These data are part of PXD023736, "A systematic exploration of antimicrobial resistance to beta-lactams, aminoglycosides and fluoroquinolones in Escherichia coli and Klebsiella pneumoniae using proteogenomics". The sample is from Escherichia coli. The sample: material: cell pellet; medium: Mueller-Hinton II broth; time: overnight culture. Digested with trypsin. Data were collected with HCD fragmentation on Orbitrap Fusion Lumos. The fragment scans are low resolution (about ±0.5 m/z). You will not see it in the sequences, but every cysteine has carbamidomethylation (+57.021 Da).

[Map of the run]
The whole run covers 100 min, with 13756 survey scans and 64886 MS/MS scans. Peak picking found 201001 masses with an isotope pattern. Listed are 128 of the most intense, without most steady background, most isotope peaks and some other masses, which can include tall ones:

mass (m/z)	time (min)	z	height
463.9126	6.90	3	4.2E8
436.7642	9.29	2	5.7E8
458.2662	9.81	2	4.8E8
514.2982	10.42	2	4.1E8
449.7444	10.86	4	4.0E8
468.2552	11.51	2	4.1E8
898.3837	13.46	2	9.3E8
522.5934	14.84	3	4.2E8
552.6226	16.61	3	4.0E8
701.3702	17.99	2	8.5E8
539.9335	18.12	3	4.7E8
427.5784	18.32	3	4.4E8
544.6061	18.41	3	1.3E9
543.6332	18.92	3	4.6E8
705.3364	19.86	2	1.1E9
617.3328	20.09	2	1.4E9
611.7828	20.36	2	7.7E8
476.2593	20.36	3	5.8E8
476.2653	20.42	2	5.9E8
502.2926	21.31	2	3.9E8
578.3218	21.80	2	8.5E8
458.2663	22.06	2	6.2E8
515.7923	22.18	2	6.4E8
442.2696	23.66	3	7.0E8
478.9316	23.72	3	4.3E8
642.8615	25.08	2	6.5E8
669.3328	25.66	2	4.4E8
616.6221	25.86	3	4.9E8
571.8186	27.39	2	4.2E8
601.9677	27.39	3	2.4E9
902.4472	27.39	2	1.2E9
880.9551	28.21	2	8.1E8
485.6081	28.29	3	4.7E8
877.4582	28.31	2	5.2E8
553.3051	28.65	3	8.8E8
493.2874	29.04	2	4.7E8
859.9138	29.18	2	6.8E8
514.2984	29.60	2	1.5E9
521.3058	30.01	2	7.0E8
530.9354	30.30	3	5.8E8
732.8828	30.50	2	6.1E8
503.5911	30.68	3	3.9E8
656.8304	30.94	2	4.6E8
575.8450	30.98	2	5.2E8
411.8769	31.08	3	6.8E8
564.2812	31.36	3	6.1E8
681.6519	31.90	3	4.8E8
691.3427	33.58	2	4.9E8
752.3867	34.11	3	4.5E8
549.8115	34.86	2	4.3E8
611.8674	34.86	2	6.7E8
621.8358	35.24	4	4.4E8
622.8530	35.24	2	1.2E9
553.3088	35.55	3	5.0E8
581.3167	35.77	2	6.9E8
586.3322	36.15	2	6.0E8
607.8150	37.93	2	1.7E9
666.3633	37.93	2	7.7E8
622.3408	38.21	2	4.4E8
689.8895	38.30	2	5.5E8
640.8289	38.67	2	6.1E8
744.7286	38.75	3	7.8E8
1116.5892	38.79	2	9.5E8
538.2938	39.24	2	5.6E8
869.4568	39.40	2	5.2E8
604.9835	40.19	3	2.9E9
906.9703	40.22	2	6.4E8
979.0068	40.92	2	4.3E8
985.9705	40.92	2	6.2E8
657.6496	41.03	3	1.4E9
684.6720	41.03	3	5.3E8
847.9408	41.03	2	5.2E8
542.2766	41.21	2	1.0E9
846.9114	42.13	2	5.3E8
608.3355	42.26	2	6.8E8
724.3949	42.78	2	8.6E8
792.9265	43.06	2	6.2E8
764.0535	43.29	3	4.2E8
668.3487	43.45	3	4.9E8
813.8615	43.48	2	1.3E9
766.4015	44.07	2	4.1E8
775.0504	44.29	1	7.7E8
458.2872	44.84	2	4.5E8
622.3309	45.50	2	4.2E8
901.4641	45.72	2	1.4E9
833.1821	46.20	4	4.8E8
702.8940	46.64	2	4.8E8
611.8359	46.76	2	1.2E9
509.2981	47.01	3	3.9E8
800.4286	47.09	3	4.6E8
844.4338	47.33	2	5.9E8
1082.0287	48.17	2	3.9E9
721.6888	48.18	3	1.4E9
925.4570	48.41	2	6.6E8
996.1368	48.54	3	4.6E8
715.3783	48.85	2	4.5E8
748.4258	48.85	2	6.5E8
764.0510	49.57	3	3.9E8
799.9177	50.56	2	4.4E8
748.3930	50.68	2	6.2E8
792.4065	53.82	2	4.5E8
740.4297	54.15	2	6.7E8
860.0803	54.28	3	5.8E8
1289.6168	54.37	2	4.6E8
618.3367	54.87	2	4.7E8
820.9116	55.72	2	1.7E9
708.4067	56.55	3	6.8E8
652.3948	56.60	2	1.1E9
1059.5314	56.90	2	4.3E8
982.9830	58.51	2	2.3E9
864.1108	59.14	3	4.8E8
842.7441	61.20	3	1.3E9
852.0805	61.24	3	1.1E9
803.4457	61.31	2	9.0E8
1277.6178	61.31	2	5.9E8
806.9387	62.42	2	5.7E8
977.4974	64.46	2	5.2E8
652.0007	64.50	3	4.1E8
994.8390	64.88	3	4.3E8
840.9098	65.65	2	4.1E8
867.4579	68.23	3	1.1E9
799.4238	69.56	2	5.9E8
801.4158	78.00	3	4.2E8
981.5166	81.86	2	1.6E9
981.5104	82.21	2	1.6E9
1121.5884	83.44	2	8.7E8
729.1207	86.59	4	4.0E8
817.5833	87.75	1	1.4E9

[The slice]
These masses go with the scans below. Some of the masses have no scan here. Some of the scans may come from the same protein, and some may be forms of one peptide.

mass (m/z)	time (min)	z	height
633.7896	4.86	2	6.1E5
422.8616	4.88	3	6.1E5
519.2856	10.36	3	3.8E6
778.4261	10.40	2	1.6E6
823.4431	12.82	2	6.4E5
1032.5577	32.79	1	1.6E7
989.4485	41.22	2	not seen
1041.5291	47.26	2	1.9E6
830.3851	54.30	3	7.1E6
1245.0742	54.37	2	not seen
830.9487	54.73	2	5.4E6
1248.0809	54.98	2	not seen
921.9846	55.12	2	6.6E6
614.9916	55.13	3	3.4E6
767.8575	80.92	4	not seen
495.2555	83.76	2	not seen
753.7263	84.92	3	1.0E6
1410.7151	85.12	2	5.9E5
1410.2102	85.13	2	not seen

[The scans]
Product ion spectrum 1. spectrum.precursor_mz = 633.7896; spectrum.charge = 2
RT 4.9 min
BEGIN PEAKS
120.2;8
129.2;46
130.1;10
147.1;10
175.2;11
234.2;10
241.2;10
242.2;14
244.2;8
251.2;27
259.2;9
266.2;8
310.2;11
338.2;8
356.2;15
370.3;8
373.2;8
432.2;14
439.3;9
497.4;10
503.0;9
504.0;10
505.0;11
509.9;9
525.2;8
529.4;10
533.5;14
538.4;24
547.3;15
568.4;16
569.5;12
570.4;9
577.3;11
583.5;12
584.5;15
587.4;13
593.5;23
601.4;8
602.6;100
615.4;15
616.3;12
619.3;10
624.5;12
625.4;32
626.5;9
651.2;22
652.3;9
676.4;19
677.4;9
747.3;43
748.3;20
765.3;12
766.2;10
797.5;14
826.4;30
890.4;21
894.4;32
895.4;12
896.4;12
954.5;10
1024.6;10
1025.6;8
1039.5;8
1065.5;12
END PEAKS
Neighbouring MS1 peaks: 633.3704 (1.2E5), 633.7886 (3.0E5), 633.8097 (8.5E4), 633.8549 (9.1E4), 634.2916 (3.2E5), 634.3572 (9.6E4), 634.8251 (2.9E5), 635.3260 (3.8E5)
Top hit: GGSGNFAEDREK [99%]
Protein: Uncharacterized protein YciG (yciG, P21361)
Interpreted peaks: 129.2: y1-H2O | 147.1: y1 | 241.2: b4-H2O | 259.2: b4 or y2-NH3 | 356.2: b5-NH3 | 373.2: b5 | 432.2: y3 | 505.0: y8²⁺ | 533.5: y9²⁺ | 547.3: y4 | 676.4: y5 | 677.4: y5 isotope | 747.3: y6 | 748.3: y6 isotope | 894.4: y7 | 895.4: y7 isotope | 1065.5: y9

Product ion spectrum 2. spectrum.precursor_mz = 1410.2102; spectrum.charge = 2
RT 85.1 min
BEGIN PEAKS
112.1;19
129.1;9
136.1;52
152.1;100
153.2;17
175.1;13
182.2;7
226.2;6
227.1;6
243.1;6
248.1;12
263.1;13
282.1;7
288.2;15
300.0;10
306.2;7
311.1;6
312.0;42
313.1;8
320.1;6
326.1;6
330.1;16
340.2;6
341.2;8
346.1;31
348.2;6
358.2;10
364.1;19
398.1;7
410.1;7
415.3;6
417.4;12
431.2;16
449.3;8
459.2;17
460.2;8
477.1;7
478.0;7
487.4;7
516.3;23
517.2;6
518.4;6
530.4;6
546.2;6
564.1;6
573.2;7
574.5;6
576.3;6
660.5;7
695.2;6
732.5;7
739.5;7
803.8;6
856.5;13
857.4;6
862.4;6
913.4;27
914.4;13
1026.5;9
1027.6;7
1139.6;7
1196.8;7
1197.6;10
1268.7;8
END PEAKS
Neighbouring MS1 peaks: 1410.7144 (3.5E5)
Top hit: DM[Oxidation]TIVALTGYDGGELAGLLGPQDVEIR [99%]
Protein: DnaA initiator-associating protein DiaA (diaA, P66818)
Interpreted peaks: 136.1: immonium Y | 175.1: y1 | 263.1: b2 | 288.2: y2 | 346.1: b3-H2O | 364.1: b3 | 417.4: y3 | 449.3: a4 | 459.2: b4-H2O | 477.1: b4 | 516.3: y4 | 517.2: y4 isotope | 576.3: b5 | 732.5: a7 | 856.5: y7 | 857.4: y7 isotope | 913.4: y8 | 914.4: y8 isotope | 1026.5: y9 | 1027.6: y9 isotope | 1139.6: y10 | 1196.8: y11

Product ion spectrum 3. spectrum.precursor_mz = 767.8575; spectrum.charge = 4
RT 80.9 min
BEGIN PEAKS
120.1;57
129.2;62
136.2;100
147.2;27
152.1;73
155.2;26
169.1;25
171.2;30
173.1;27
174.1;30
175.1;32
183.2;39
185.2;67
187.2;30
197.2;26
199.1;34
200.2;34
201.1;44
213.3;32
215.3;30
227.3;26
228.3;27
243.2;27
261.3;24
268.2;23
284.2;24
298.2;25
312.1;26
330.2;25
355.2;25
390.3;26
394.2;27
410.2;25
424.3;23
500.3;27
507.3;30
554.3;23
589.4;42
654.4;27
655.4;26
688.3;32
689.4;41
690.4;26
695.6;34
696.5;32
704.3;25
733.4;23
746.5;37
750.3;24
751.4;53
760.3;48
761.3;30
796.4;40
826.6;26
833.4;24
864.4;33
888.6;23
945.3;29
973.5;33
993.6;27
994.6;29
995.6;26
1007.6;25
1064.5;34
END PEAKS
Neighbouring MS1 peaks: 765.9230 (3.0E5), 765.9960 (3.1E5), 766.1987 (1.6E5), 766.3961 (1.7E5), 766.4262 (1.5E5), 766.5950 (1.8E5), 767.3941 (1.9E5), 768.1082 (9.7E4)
Top hit: VIM[Oxidation]EGHQGDEYDEALSTLAELEDIGW[Trp->Kynurenin]K [85%]
Protein: Magnesium transport protein CorA (corA, P0ABI6)
Interpreted peaks: 129.2: y1-H2O | 136.2: immonium Y | 147.2: y1 | 169.1: y2²⁺ | 185.2: a2 | 213.3: b2 | 394.2: y3 | 507.3: y4 | 589.4: y10²⁺ | 733.4: y6-H2O | 751.4: y6 | 760.3: b13²⁺ | 864.4: y7 | 888.6: y16-H2O²⁺ | 993.6: y8 | 1064.5: y9

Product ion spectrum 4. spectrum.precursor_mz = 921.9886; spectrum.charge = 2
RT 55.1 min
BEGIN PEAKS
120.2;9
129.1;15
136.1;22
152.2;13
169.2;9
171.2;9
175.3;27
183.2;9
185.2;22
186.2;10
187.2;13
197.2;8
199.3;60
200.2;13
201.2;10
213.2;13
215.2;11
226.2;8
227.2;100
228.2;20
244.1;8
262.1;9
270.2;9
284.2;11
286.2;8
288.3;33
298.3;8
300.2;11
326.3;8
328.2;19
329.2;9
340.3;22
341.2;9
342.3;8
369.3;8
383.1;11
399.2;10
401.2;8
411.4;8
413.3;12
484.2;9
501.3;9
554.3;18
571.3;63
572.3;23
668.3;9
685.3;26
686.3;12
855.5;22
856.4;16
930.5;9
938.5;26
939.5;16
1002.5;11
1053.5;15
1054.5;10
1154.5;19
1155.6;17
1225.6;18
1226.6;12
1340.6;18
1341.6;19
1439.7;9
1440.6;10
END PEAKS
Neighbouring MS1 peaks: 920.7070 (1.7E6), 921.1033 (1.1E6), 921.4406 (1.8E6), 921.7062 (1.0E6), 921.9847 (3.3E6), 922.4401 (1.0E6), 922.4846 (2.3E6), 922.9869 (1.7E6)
Top hit: LLIVDATDM[Oxidation]GLNPGEIR [99%]
Protein: Hydrogenase 3 maturation protease (hycI, P0AEW0)
Interpreted peaks: 199.3: a2 | 227.2: b2 | 270.2: y2-H2O | 288.3: y2 | 340.3: b3 | 399.2: y3-H2O | 411.4: a4 | 554.3: b5 or y5-NH3 | 571.3: y5 | 572.3: y5 isotope | 668.3: y6-NH3 | 685.3: y6 | 686.3: y6 isotope | 855.5: y8 | 1002.5: y9

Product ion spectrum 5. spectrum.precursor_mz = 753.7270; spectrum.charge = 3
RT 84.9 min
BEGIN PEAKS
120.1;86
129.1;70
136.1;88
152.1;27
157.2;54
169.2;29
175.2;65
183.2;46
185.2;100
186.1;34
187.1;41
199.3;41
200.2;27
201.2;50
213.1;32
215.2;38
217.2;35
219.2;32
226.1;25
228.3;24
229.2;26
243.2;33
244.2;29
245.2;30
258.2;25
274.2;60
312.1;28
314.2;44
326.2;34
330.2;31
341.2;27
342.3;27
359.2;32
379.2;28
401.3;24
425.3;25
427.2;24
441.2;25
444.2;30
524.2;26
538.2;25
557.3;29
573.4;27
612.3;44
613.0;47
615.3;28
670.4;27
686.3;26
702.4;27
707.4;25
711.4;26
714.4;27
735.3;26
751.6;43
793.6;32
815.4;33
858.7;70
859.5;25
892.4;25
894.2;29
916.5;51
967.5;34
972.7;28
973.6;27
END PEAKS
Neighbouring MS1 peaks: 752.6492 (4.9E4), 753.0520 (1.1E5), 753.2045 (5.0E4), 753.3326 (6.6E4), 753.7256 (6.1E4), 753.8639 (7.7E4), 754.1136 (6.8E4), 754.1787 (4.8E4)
Top hit: no peptide assigned

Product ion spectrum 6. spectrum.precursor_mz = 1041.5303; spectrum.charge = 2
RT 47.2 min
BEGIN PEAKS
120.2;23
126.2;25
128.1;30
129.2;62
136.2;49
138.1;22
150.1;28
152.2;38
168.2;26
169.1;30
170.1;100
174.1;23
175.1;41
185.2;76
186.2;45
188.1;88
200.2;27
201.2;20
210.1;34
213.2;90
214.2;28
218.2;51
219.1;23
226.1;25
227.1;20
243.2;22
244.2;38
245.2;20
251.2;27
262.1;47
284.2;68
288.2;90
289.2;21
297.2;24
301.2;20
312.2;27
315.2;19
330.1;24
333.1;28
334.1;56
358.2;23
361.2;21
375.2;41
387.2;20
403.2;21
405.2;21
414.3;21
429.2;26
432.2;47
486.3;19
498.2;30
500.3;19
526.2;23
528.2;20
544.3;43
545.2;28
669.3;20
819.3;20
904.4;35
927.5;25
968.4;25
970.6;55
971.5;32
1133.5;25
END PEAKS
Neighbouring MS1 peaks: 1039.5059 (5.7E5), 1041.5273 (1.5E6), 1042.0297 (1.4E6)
Top hit: VIAFNVNQDISSSM[Oxidation]QTLAK [90%]
Protein: Sigma-E factor regulatory protein RseB (rseB, P0AFY0)
Interpreted peaks: 120.2: immonium F | 129.2: y1-H2O | 185.2: a2 | 200.2: y2-H2O | 213.2: b2 | 218.2: y2 | 284.2: b3 | 403.2: a4 | 414.3: y4-H2O or b4-NH3 | 432.2: y4 | 528.2: b5-NH3 | 968.4: y9

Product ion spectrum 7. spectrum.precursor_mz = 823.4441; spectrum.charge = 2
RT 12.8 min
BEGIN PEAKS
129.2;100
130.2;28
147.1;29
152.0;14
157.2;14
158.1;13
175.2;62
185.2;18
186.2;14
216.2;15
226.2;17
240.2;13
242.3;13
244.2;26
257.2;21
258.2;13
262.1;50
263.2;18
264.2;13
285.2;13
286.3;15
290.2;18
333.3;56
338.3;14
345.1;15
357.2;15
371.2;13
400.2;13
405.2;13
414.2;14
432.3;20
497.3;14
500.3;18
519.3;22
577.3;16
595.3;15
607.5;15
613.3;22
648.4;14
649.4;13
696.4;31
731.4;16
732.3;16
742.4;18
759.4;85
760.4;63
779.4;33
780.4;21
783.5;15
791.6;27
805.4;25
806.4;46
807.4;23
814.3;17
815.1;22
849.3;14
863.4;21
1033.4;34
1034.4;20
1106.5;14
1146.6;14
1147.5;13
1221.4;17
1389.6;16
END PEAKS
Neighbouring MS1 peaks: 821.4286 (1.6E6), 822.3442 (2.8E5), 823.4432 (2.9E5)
Top hit: KKNELGLSQESVADK [99%]
Protein: Phage repressor protein CI (ECs_0274, Q8X7M5)
Interpreted peaks: 129.2: y1-H2O | 147.1: y1 | 240.2: b2-NH3 | 257.2: b2 | 262.1: y2 | 333.3: y3 | 371.2: b3 | 432.3: y4 | 500.3: b4 | 519.3: y5 | 595.3: b5-H2O | 613.3: b5 | 648.4: y6 | 759.4: y14²⁺ | 783.5: b7 | 814.3: p-H2O²⁺ | 863.4: y8 | 1033.4: y10 | 1034.4: y10 isotope | 1146.6: y11 | 1389.6: y13

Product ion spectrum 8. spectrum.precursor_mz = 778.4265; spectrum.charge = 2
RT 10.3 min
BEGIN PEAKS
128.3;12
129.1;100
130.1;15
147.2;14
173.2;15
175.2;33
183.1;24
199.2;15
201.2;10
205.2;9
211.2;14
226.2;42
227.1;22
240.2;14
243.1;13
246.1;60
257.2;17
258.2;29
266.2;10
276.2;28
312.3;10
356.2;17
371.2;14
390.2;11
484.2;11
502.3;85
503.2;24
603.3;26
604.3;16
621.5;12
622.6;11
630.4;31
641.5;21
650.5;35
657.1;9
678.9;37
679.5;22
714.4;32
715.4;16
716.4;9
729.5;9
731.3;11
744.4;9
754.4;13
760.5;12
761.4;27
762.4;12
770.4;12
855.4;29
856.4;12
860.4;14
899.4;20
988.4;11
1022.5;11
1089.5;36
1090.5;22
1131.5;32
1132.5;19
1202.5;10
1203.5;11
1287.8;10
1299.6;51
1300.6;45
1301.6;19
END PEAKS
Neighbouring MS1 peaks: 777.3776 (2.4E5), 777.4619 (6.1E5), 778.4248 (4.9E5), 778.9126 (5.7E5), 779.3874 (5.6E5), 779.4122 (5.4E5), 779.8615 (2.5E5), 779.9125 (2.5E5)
Top hit: KKPLTQEQLEDAR [99%]
Protein: Phage repressor protein CI (ECs_0274, Q8X7M5)
Interpreted peaks: 175.2: y1 | 240.2: b2-NH3 | 246.1: y2 | 257.2: b2 | 603.3: y5 | 650.5: y11²⁺ | 679.5: b6-NH3 | 714.4: y12²⁺ | 731.3: y6 | 860.4: y7 | 988.4: y8 | 1089.5: y9 | 1090.5: y9 isotope | 1202.5: y10 | 1299.6: y11 | 1300.6: y11 isotope

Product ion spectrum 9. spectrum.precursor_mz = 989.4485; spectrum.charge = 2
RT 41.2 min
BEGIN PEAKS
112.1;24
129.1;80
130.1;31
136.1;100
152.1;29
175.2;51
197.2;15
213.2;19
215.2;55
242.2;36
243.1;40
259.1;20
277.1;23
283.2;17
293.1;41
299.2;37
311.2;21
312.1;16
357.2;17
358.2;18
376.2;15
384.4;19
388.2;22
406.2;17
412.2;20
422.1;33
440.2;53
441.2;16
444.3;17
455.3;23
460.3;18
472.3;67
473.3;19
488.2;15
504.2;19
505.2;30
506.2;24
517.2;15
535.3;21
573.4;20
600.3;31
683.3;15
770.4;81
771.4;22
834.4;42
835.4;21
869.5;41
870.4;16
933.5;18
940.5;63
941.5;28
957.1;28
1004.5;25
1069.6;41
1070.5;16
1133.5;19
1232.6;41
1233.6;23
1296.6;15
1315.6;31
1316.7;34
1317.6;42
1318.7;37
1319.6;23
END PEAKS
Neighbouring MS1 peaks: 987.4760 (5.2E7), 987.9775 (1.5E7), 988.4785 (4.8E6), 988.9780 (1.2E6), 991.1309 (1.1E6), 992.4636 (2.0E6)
Top hit: EIYEM[Oxidation]YEAVSM[Oxidation]QPSLR [99%]
Protein: Phage repressor protein CI (ECs_0274, Q8X7M5)
Interpreted peaks: 136.1: immonium Y | 175.2: y1 | 215.2: a2 | 243.1: b2 | 357.2: y3-H2O | 358.2: y3-NH3 | 388.2: b3-H2O | 406.2: b3 | 455.3: y4-NH3 | 472.3: y4 | 473.3: y4 isotope | 517.2: b4-H2O | 535.3: b4 | 600.3: y5 | 834.4: y7 | 835.4: y7 isotope | 933.5: y8 | 1004.5: y9 | 1133.5: y10 | 1296.6: y11

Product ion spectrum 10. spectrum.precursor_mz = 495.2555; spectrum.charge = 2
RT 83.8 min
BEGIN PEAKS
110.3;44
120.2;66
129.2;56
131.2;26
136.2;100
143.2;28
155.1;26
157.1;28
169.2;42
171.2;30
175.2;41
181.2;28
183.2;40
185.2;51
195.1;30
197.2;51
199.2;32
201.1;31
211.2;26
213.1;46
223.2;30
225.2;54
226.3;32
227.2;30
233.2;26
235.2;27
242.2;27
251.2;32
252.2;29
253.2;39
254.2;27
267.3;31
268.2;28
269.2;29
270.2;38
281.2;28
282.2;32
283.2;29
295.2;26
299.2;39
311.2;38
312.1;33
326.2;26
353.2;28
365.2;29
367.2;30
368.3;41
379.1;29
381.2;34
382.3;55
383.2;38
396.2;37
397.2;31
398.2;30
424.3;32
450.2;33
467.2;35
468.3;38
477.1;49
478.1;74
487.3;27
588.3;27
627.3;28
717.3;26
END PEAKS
Top hit: no peptide assigned

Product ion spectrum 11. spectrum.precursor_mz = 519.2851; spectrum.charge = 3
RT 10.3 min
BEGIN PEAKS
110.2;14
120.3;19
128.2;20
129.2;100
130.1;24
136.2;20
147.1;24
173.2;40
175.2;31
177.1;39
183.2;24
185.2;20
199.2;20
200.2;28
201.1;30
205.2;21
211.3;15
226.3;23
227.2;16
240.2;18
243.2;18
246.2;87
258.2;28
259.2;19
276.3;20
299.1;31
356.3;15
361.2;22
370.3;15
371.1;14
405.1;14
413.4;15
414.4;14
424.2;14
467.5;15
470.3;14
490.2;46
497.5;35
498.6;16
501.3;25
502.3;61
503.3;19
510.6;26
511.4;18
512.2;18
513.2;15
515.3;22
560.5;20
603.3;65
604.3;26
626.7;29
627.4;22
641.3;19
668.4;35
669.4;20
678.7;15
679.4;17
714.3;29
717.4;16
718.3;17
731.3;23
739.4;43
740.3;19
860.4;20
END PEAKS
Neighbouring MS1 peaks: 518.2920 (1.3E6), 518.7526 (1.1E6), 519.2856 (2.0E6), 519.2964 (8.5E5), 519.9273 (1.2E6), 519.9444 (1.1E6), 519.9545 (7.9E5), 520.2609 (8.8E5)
The same neutral mass as scan 8, in a different charge state and at about the same time. Shared peaks include scan 8's y1, y2, y5, y6 and y7.
Top hit: KKPLTQEQLEDAR [99%]
Protein: Phage repressor protein CI (ECs_0274, Q8X7M5)
Interpreted peaks: 129.2: b2²⁺ | 175.2: y1 | 240.2: b2-NH3 | 246.2: y2 | 361.2: y3 | 413.4: b7²⁺ | 490.2: y4 | 603.3: y5 | 604.3: y5 isotope | 731.3: y6 | 860.4: y7

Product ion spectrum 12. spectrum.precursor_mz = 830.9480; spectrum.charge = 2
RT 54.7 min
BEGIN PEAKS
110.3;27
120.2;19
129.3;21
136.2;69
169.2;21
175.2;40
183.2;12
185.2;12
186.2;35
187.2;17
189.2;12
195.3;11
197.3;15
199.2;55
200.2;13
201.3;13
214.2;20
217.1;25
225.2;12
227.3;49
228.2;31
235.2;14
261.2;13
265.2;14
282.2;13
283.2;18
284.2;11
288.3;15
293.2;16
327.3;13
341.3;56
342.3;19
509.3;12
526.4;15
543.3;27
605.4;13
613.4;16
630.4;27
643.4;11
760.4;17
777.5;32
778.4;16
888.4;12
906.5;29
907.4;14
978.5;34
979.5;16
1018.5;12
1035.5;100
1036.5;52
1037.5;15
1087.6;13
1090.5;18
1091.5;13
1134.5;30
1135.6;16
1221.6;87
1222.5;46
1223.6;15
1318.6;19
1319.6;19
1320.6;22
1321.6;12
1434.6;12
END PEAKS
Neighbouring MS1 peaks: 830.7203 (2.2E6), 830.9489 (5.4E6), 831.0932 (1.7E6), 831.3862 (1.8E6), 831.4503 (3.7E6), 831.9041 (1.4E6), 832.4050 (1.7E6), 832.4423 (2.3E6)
Top hit: ILNVSVEEFSPSIAR [99%]
Protein: Phage repressor protein CI (ECs_0274, Q8X7M5)
Interpreted peaks: 120.2: immonium F | 175.2: y1 | 199.2: a2 | 227.3: b2 | 341.3: b3 | 509.3: b5-H2O or y9-H2O²⁺ | 526.4: y5-NH3 | 543.3: y5 | 613.4: y6-NH3 | 630.4: y6 | 760.4: y7-NH3 | 777.5: y7 | 778.4: y7 isotope | 888.4: y8-H2O | 906.5: y8 | 907.4: y8 isotope | 1018.5: y9-NH3 | 1035.5: y9 | 1036.5: y9 isotope | 1134.5: y10 | 1135.6: y10 isotope | 1221.6: y11 | 1222.5: y11 isotope | 1320.6: y12 | 1321.6: y12 isotope | 1434.6: y13

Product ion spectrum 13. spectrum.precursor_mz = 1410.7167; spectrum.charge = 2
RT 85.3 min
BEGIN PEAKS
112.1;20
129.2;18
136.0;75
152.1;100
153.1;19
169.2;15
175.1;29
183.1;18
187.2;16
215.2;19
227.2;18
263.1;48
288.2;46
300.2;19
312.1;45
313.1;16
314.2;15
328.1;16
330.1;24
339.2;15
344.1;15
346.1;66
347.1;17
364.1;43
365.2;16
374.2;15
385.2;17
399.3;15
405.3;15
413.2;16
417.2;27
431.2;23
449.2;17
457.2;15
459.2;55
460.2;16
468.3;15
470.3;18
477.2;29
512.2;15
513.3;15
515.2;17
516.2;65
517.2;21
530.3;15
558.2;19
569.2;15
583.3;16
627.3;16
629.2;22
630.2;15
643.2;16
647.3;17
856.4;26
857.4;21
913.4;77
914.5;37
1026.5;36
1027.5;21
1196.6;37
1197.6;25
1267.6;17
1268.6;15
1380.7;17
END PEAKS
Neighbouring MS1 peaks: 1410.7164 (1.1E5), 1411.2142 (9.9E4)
Top hit: DM[Oxidation]TIVALTGYDGGELAGLLGPQDVEIR selected as M+1 [99%]
Protein: DnaA initiator-associating protein DiaA (diaA, P66818)
Interpreted peaks: 136.0: immonium Y | 175.1: y1 | 263.1: b2 | 288.2: y2 | 346.1: b3-H2O | 364.1: b3 | 399.3: y3-H2O | 417.2: y3 | 449.2: a4 | 459.2: b4-H2O | 460.2: b4-H2O isotope | 477.2: b4 | 516.2: y4 | 517.2: y4 isotope | 558.2: b5-H2O | 629.2: b6-H2O | 647.3: b6 | 856.4: y7 | 913.4: y8 | 914.5: y8 isotope | 1026.5: y9 | 1027.5: y9 isotope | 1196.6: y11 | 1197.6: y11 isotope | 1267.6: y12 | 1268.6: y12 isotope | 1380.7: y13

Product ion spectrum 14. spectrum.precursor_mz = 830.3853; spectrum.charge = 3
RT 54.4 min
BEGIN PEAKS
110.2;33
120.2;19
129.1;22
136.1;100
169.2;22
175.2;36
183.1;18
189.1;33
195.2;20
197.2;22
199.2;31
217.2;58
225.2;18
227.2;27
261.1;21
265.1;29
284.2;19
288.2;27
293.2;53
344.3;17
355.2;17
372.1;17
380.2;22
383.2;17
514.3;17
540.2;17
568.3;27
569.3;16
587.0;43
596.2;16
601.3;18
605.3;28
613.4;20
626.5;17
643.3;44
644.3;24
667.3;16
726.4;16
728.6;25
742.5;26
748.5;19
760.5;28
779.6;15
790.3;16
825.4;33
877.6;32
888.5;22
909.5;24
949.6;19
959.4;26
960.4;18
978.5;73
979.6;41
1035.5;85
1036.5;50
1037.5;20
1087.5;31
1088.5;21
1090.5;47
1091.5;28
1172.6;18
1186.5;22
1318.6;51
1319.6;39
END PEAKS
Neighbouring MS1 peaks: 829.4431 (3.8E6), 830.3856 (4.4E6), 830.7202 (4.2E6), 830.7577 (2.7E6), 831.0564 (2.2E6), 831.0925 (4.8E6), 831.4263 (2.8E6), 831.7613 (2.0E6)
Top hit: SEYEYPVFSHVQAGM[Oxidation]FSPELR [90%]
Protein: Phage repressor protein CI (ECs_0274, Q8X7M5)
Interpreted peaks: 110.2: immonium H | 120.2: immonium F | 136.1: immonium Y | 175.2: y1 | 189.1: a2 | 217.2: b2 | 288.2: y2 | 380.2: b3 | 514.3: y4 | 601.3: y5 | 748.5: y6 | 760.5: b13-H2O²⁺ | 909.5: y16²⁺

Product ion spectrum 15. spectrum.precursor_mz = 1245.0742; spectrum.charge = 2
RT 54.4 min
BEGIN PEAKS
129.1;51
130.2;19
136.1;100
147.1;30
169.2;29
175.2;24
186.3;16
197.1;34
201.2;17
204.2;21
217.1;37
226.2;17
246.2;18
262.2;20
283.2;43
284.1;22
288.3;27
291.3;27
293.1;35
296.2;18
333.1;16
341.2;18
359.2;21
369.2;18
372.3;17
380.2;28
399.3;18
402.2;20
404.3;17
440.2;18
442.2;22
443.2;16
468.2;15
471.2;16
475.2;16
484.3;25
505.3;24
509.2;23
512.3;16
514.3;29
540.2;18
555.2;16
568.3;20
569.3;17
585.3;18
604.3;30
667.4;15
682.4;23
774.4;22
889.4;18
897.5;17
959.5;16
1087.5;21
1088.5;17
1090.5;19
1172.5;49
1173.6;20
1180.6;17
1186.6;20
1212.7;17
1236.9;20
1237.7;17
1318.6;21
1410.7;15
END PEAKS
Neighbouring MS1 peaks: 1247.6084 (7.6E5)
Same neutral mass as scan 14, in a different charge state and at about the same time. Recurring here: scan 14's b2, b3, y1, y2 and y4.
Top hit: SEYEYPVFSHVQAGM[Oxidation]FSPELR [90%]
Protein: Phage repressor protein CI (ECs_0274, Q8X7M5)
Interpreted peaks: 136.1: immonium Y | 175.2: y1 | 217.1: b2 | 288.3: y2 | 380.2: b3 | 399.3: y3-H2O | 509.2: b4 | 514.3: y4

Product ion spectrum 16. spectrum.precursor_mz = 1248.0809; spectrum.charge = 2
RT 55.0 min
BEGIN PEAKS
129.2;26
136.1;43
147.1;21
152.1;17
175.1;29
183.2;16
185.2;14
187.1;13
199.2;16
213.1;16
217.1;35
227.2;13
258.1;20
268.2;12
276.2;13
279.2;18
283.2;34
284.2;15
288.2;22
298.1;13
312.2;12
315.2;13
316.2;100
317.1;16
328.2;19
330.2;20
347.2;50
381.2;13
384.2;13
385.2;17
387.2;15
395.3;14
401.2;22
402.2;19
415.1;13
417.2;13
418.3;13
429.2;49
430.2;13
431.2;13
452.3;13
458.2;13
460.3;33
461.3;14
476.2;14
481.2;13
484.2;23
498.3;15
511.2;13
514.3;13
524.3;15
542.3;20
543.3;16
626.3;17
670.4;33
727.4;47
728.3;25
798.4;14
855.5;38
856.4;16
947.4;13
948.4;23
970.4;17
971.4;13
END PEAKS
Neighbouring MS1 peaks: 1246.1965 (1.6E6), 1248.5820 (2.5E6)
Top hit: TDVLLCVGNSM[Oxidation]M[Oxidation]GDDGAGPLLAEK [99%]
Protein: Hydrogenase 3 maturation protease (hycI, P0AEW0)
Interpreted peaks: 147.1: y1 | 217.1: b2 | 258.1: y2-H2O | 276.2: y2 | 288.2: a3 | 298.1: b3-H2O | 316.2: b3 | 330.2: y3-NH3 | 347.2: y3 | 401.2: a4 | 429.2: b4 | 430.2: b4 isotope | 460.3: y4 | 461.3: y4 isotope | 514.3: a5 | 524.3: b5-H2O | 542.3: b5 | 670.4: y6 | 727.4: y7 | 728.3: y7 isotope | 798.4: y8 | 855.5: y9 | 856.4: y9 isotope | 970.4: y10 | 971.4: y10 isotope

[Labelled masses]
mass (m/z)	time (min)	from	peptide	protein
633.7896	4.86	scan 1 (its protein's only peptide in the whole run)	GGSGNFAEDREK	yciG (rests on one peptide)
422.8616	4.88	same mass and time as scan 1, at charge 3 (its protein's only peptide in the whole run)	GGSGNFAEDREK	yciG (rests on one peptide)
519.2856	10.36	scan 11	KKPLTQEQLEDAR	Phage repressor protein CI (Q8X7M5)
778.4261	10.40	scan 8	KKPLTQEQLEDAR	Phage repressor protein CI (Q8X7M5)
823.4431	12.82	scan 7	KKNELGLSQESVADK	Phage repressor protein CI (Q8X7M5)
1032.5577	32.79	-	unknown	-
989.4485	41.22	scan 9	EIYEM[Oxidation]YEAVSM[Oxidation]QPSLR	Phage repressor protein CI (Q8X7M5)
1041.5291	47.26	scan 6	VIAFNVNQDISSSM[Oxidation]QTLAK	rseB
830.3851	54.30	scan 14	SEYEYPVFSHVQAGM[Oxidation]FSPELR	Phage repressor protein CI (Q8X7M5)
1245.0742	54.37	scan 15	SEYEYPVFSHVQAGM[Oxidation]FSPELR	Phage repressor protein CI (Q8X7M5)
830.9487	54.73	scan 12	ILNVSVEEFSPSIAR	Phage repressor protein CI (Q8X7M5)
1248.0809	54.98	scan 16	TDVLLCVGNSM[Oxidation]M[Oxidation]GDDGAGPLLAEK	hycI
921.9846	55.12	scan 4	LLIVDATDM[Oxidation]GLNPGEIR	hycI
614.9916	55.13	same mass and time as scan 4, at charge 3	LLIVDATDM[Oxidation]GLNPGEIR	hycI
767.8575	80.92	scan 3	VIM[Oxidation]EGHQGDEYDEALSTLAELEDIGW[Trp->Kynurenin]K	corA
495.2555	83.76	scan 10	unknown	-
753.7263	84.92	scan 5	unknown	-
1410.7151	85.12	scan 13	DM[Oxidation]TIVALTGYDGGELAGLLGPQDVEIR selected as M+1	diaA
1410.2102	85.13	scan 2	DM[Oxidation]TIVALTGYDGGELAGLLGPQDVEIR	diaA

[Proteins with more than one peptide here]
- Scans 4 and 16: 2 peptides of Hydrogenase 3 maturation protease (hycI, P0AEW0). These scans cover residues 2-25 and 58-74 of its 156 residues.
- Scans 7, 8, 9, 11, 12, 14 and 15: 5 peptides of Phage repressor protein CI (ECs_0274, Q8X7M5). These scans cover residues 5-17, 26-40 and 69-120 of its 237 residues.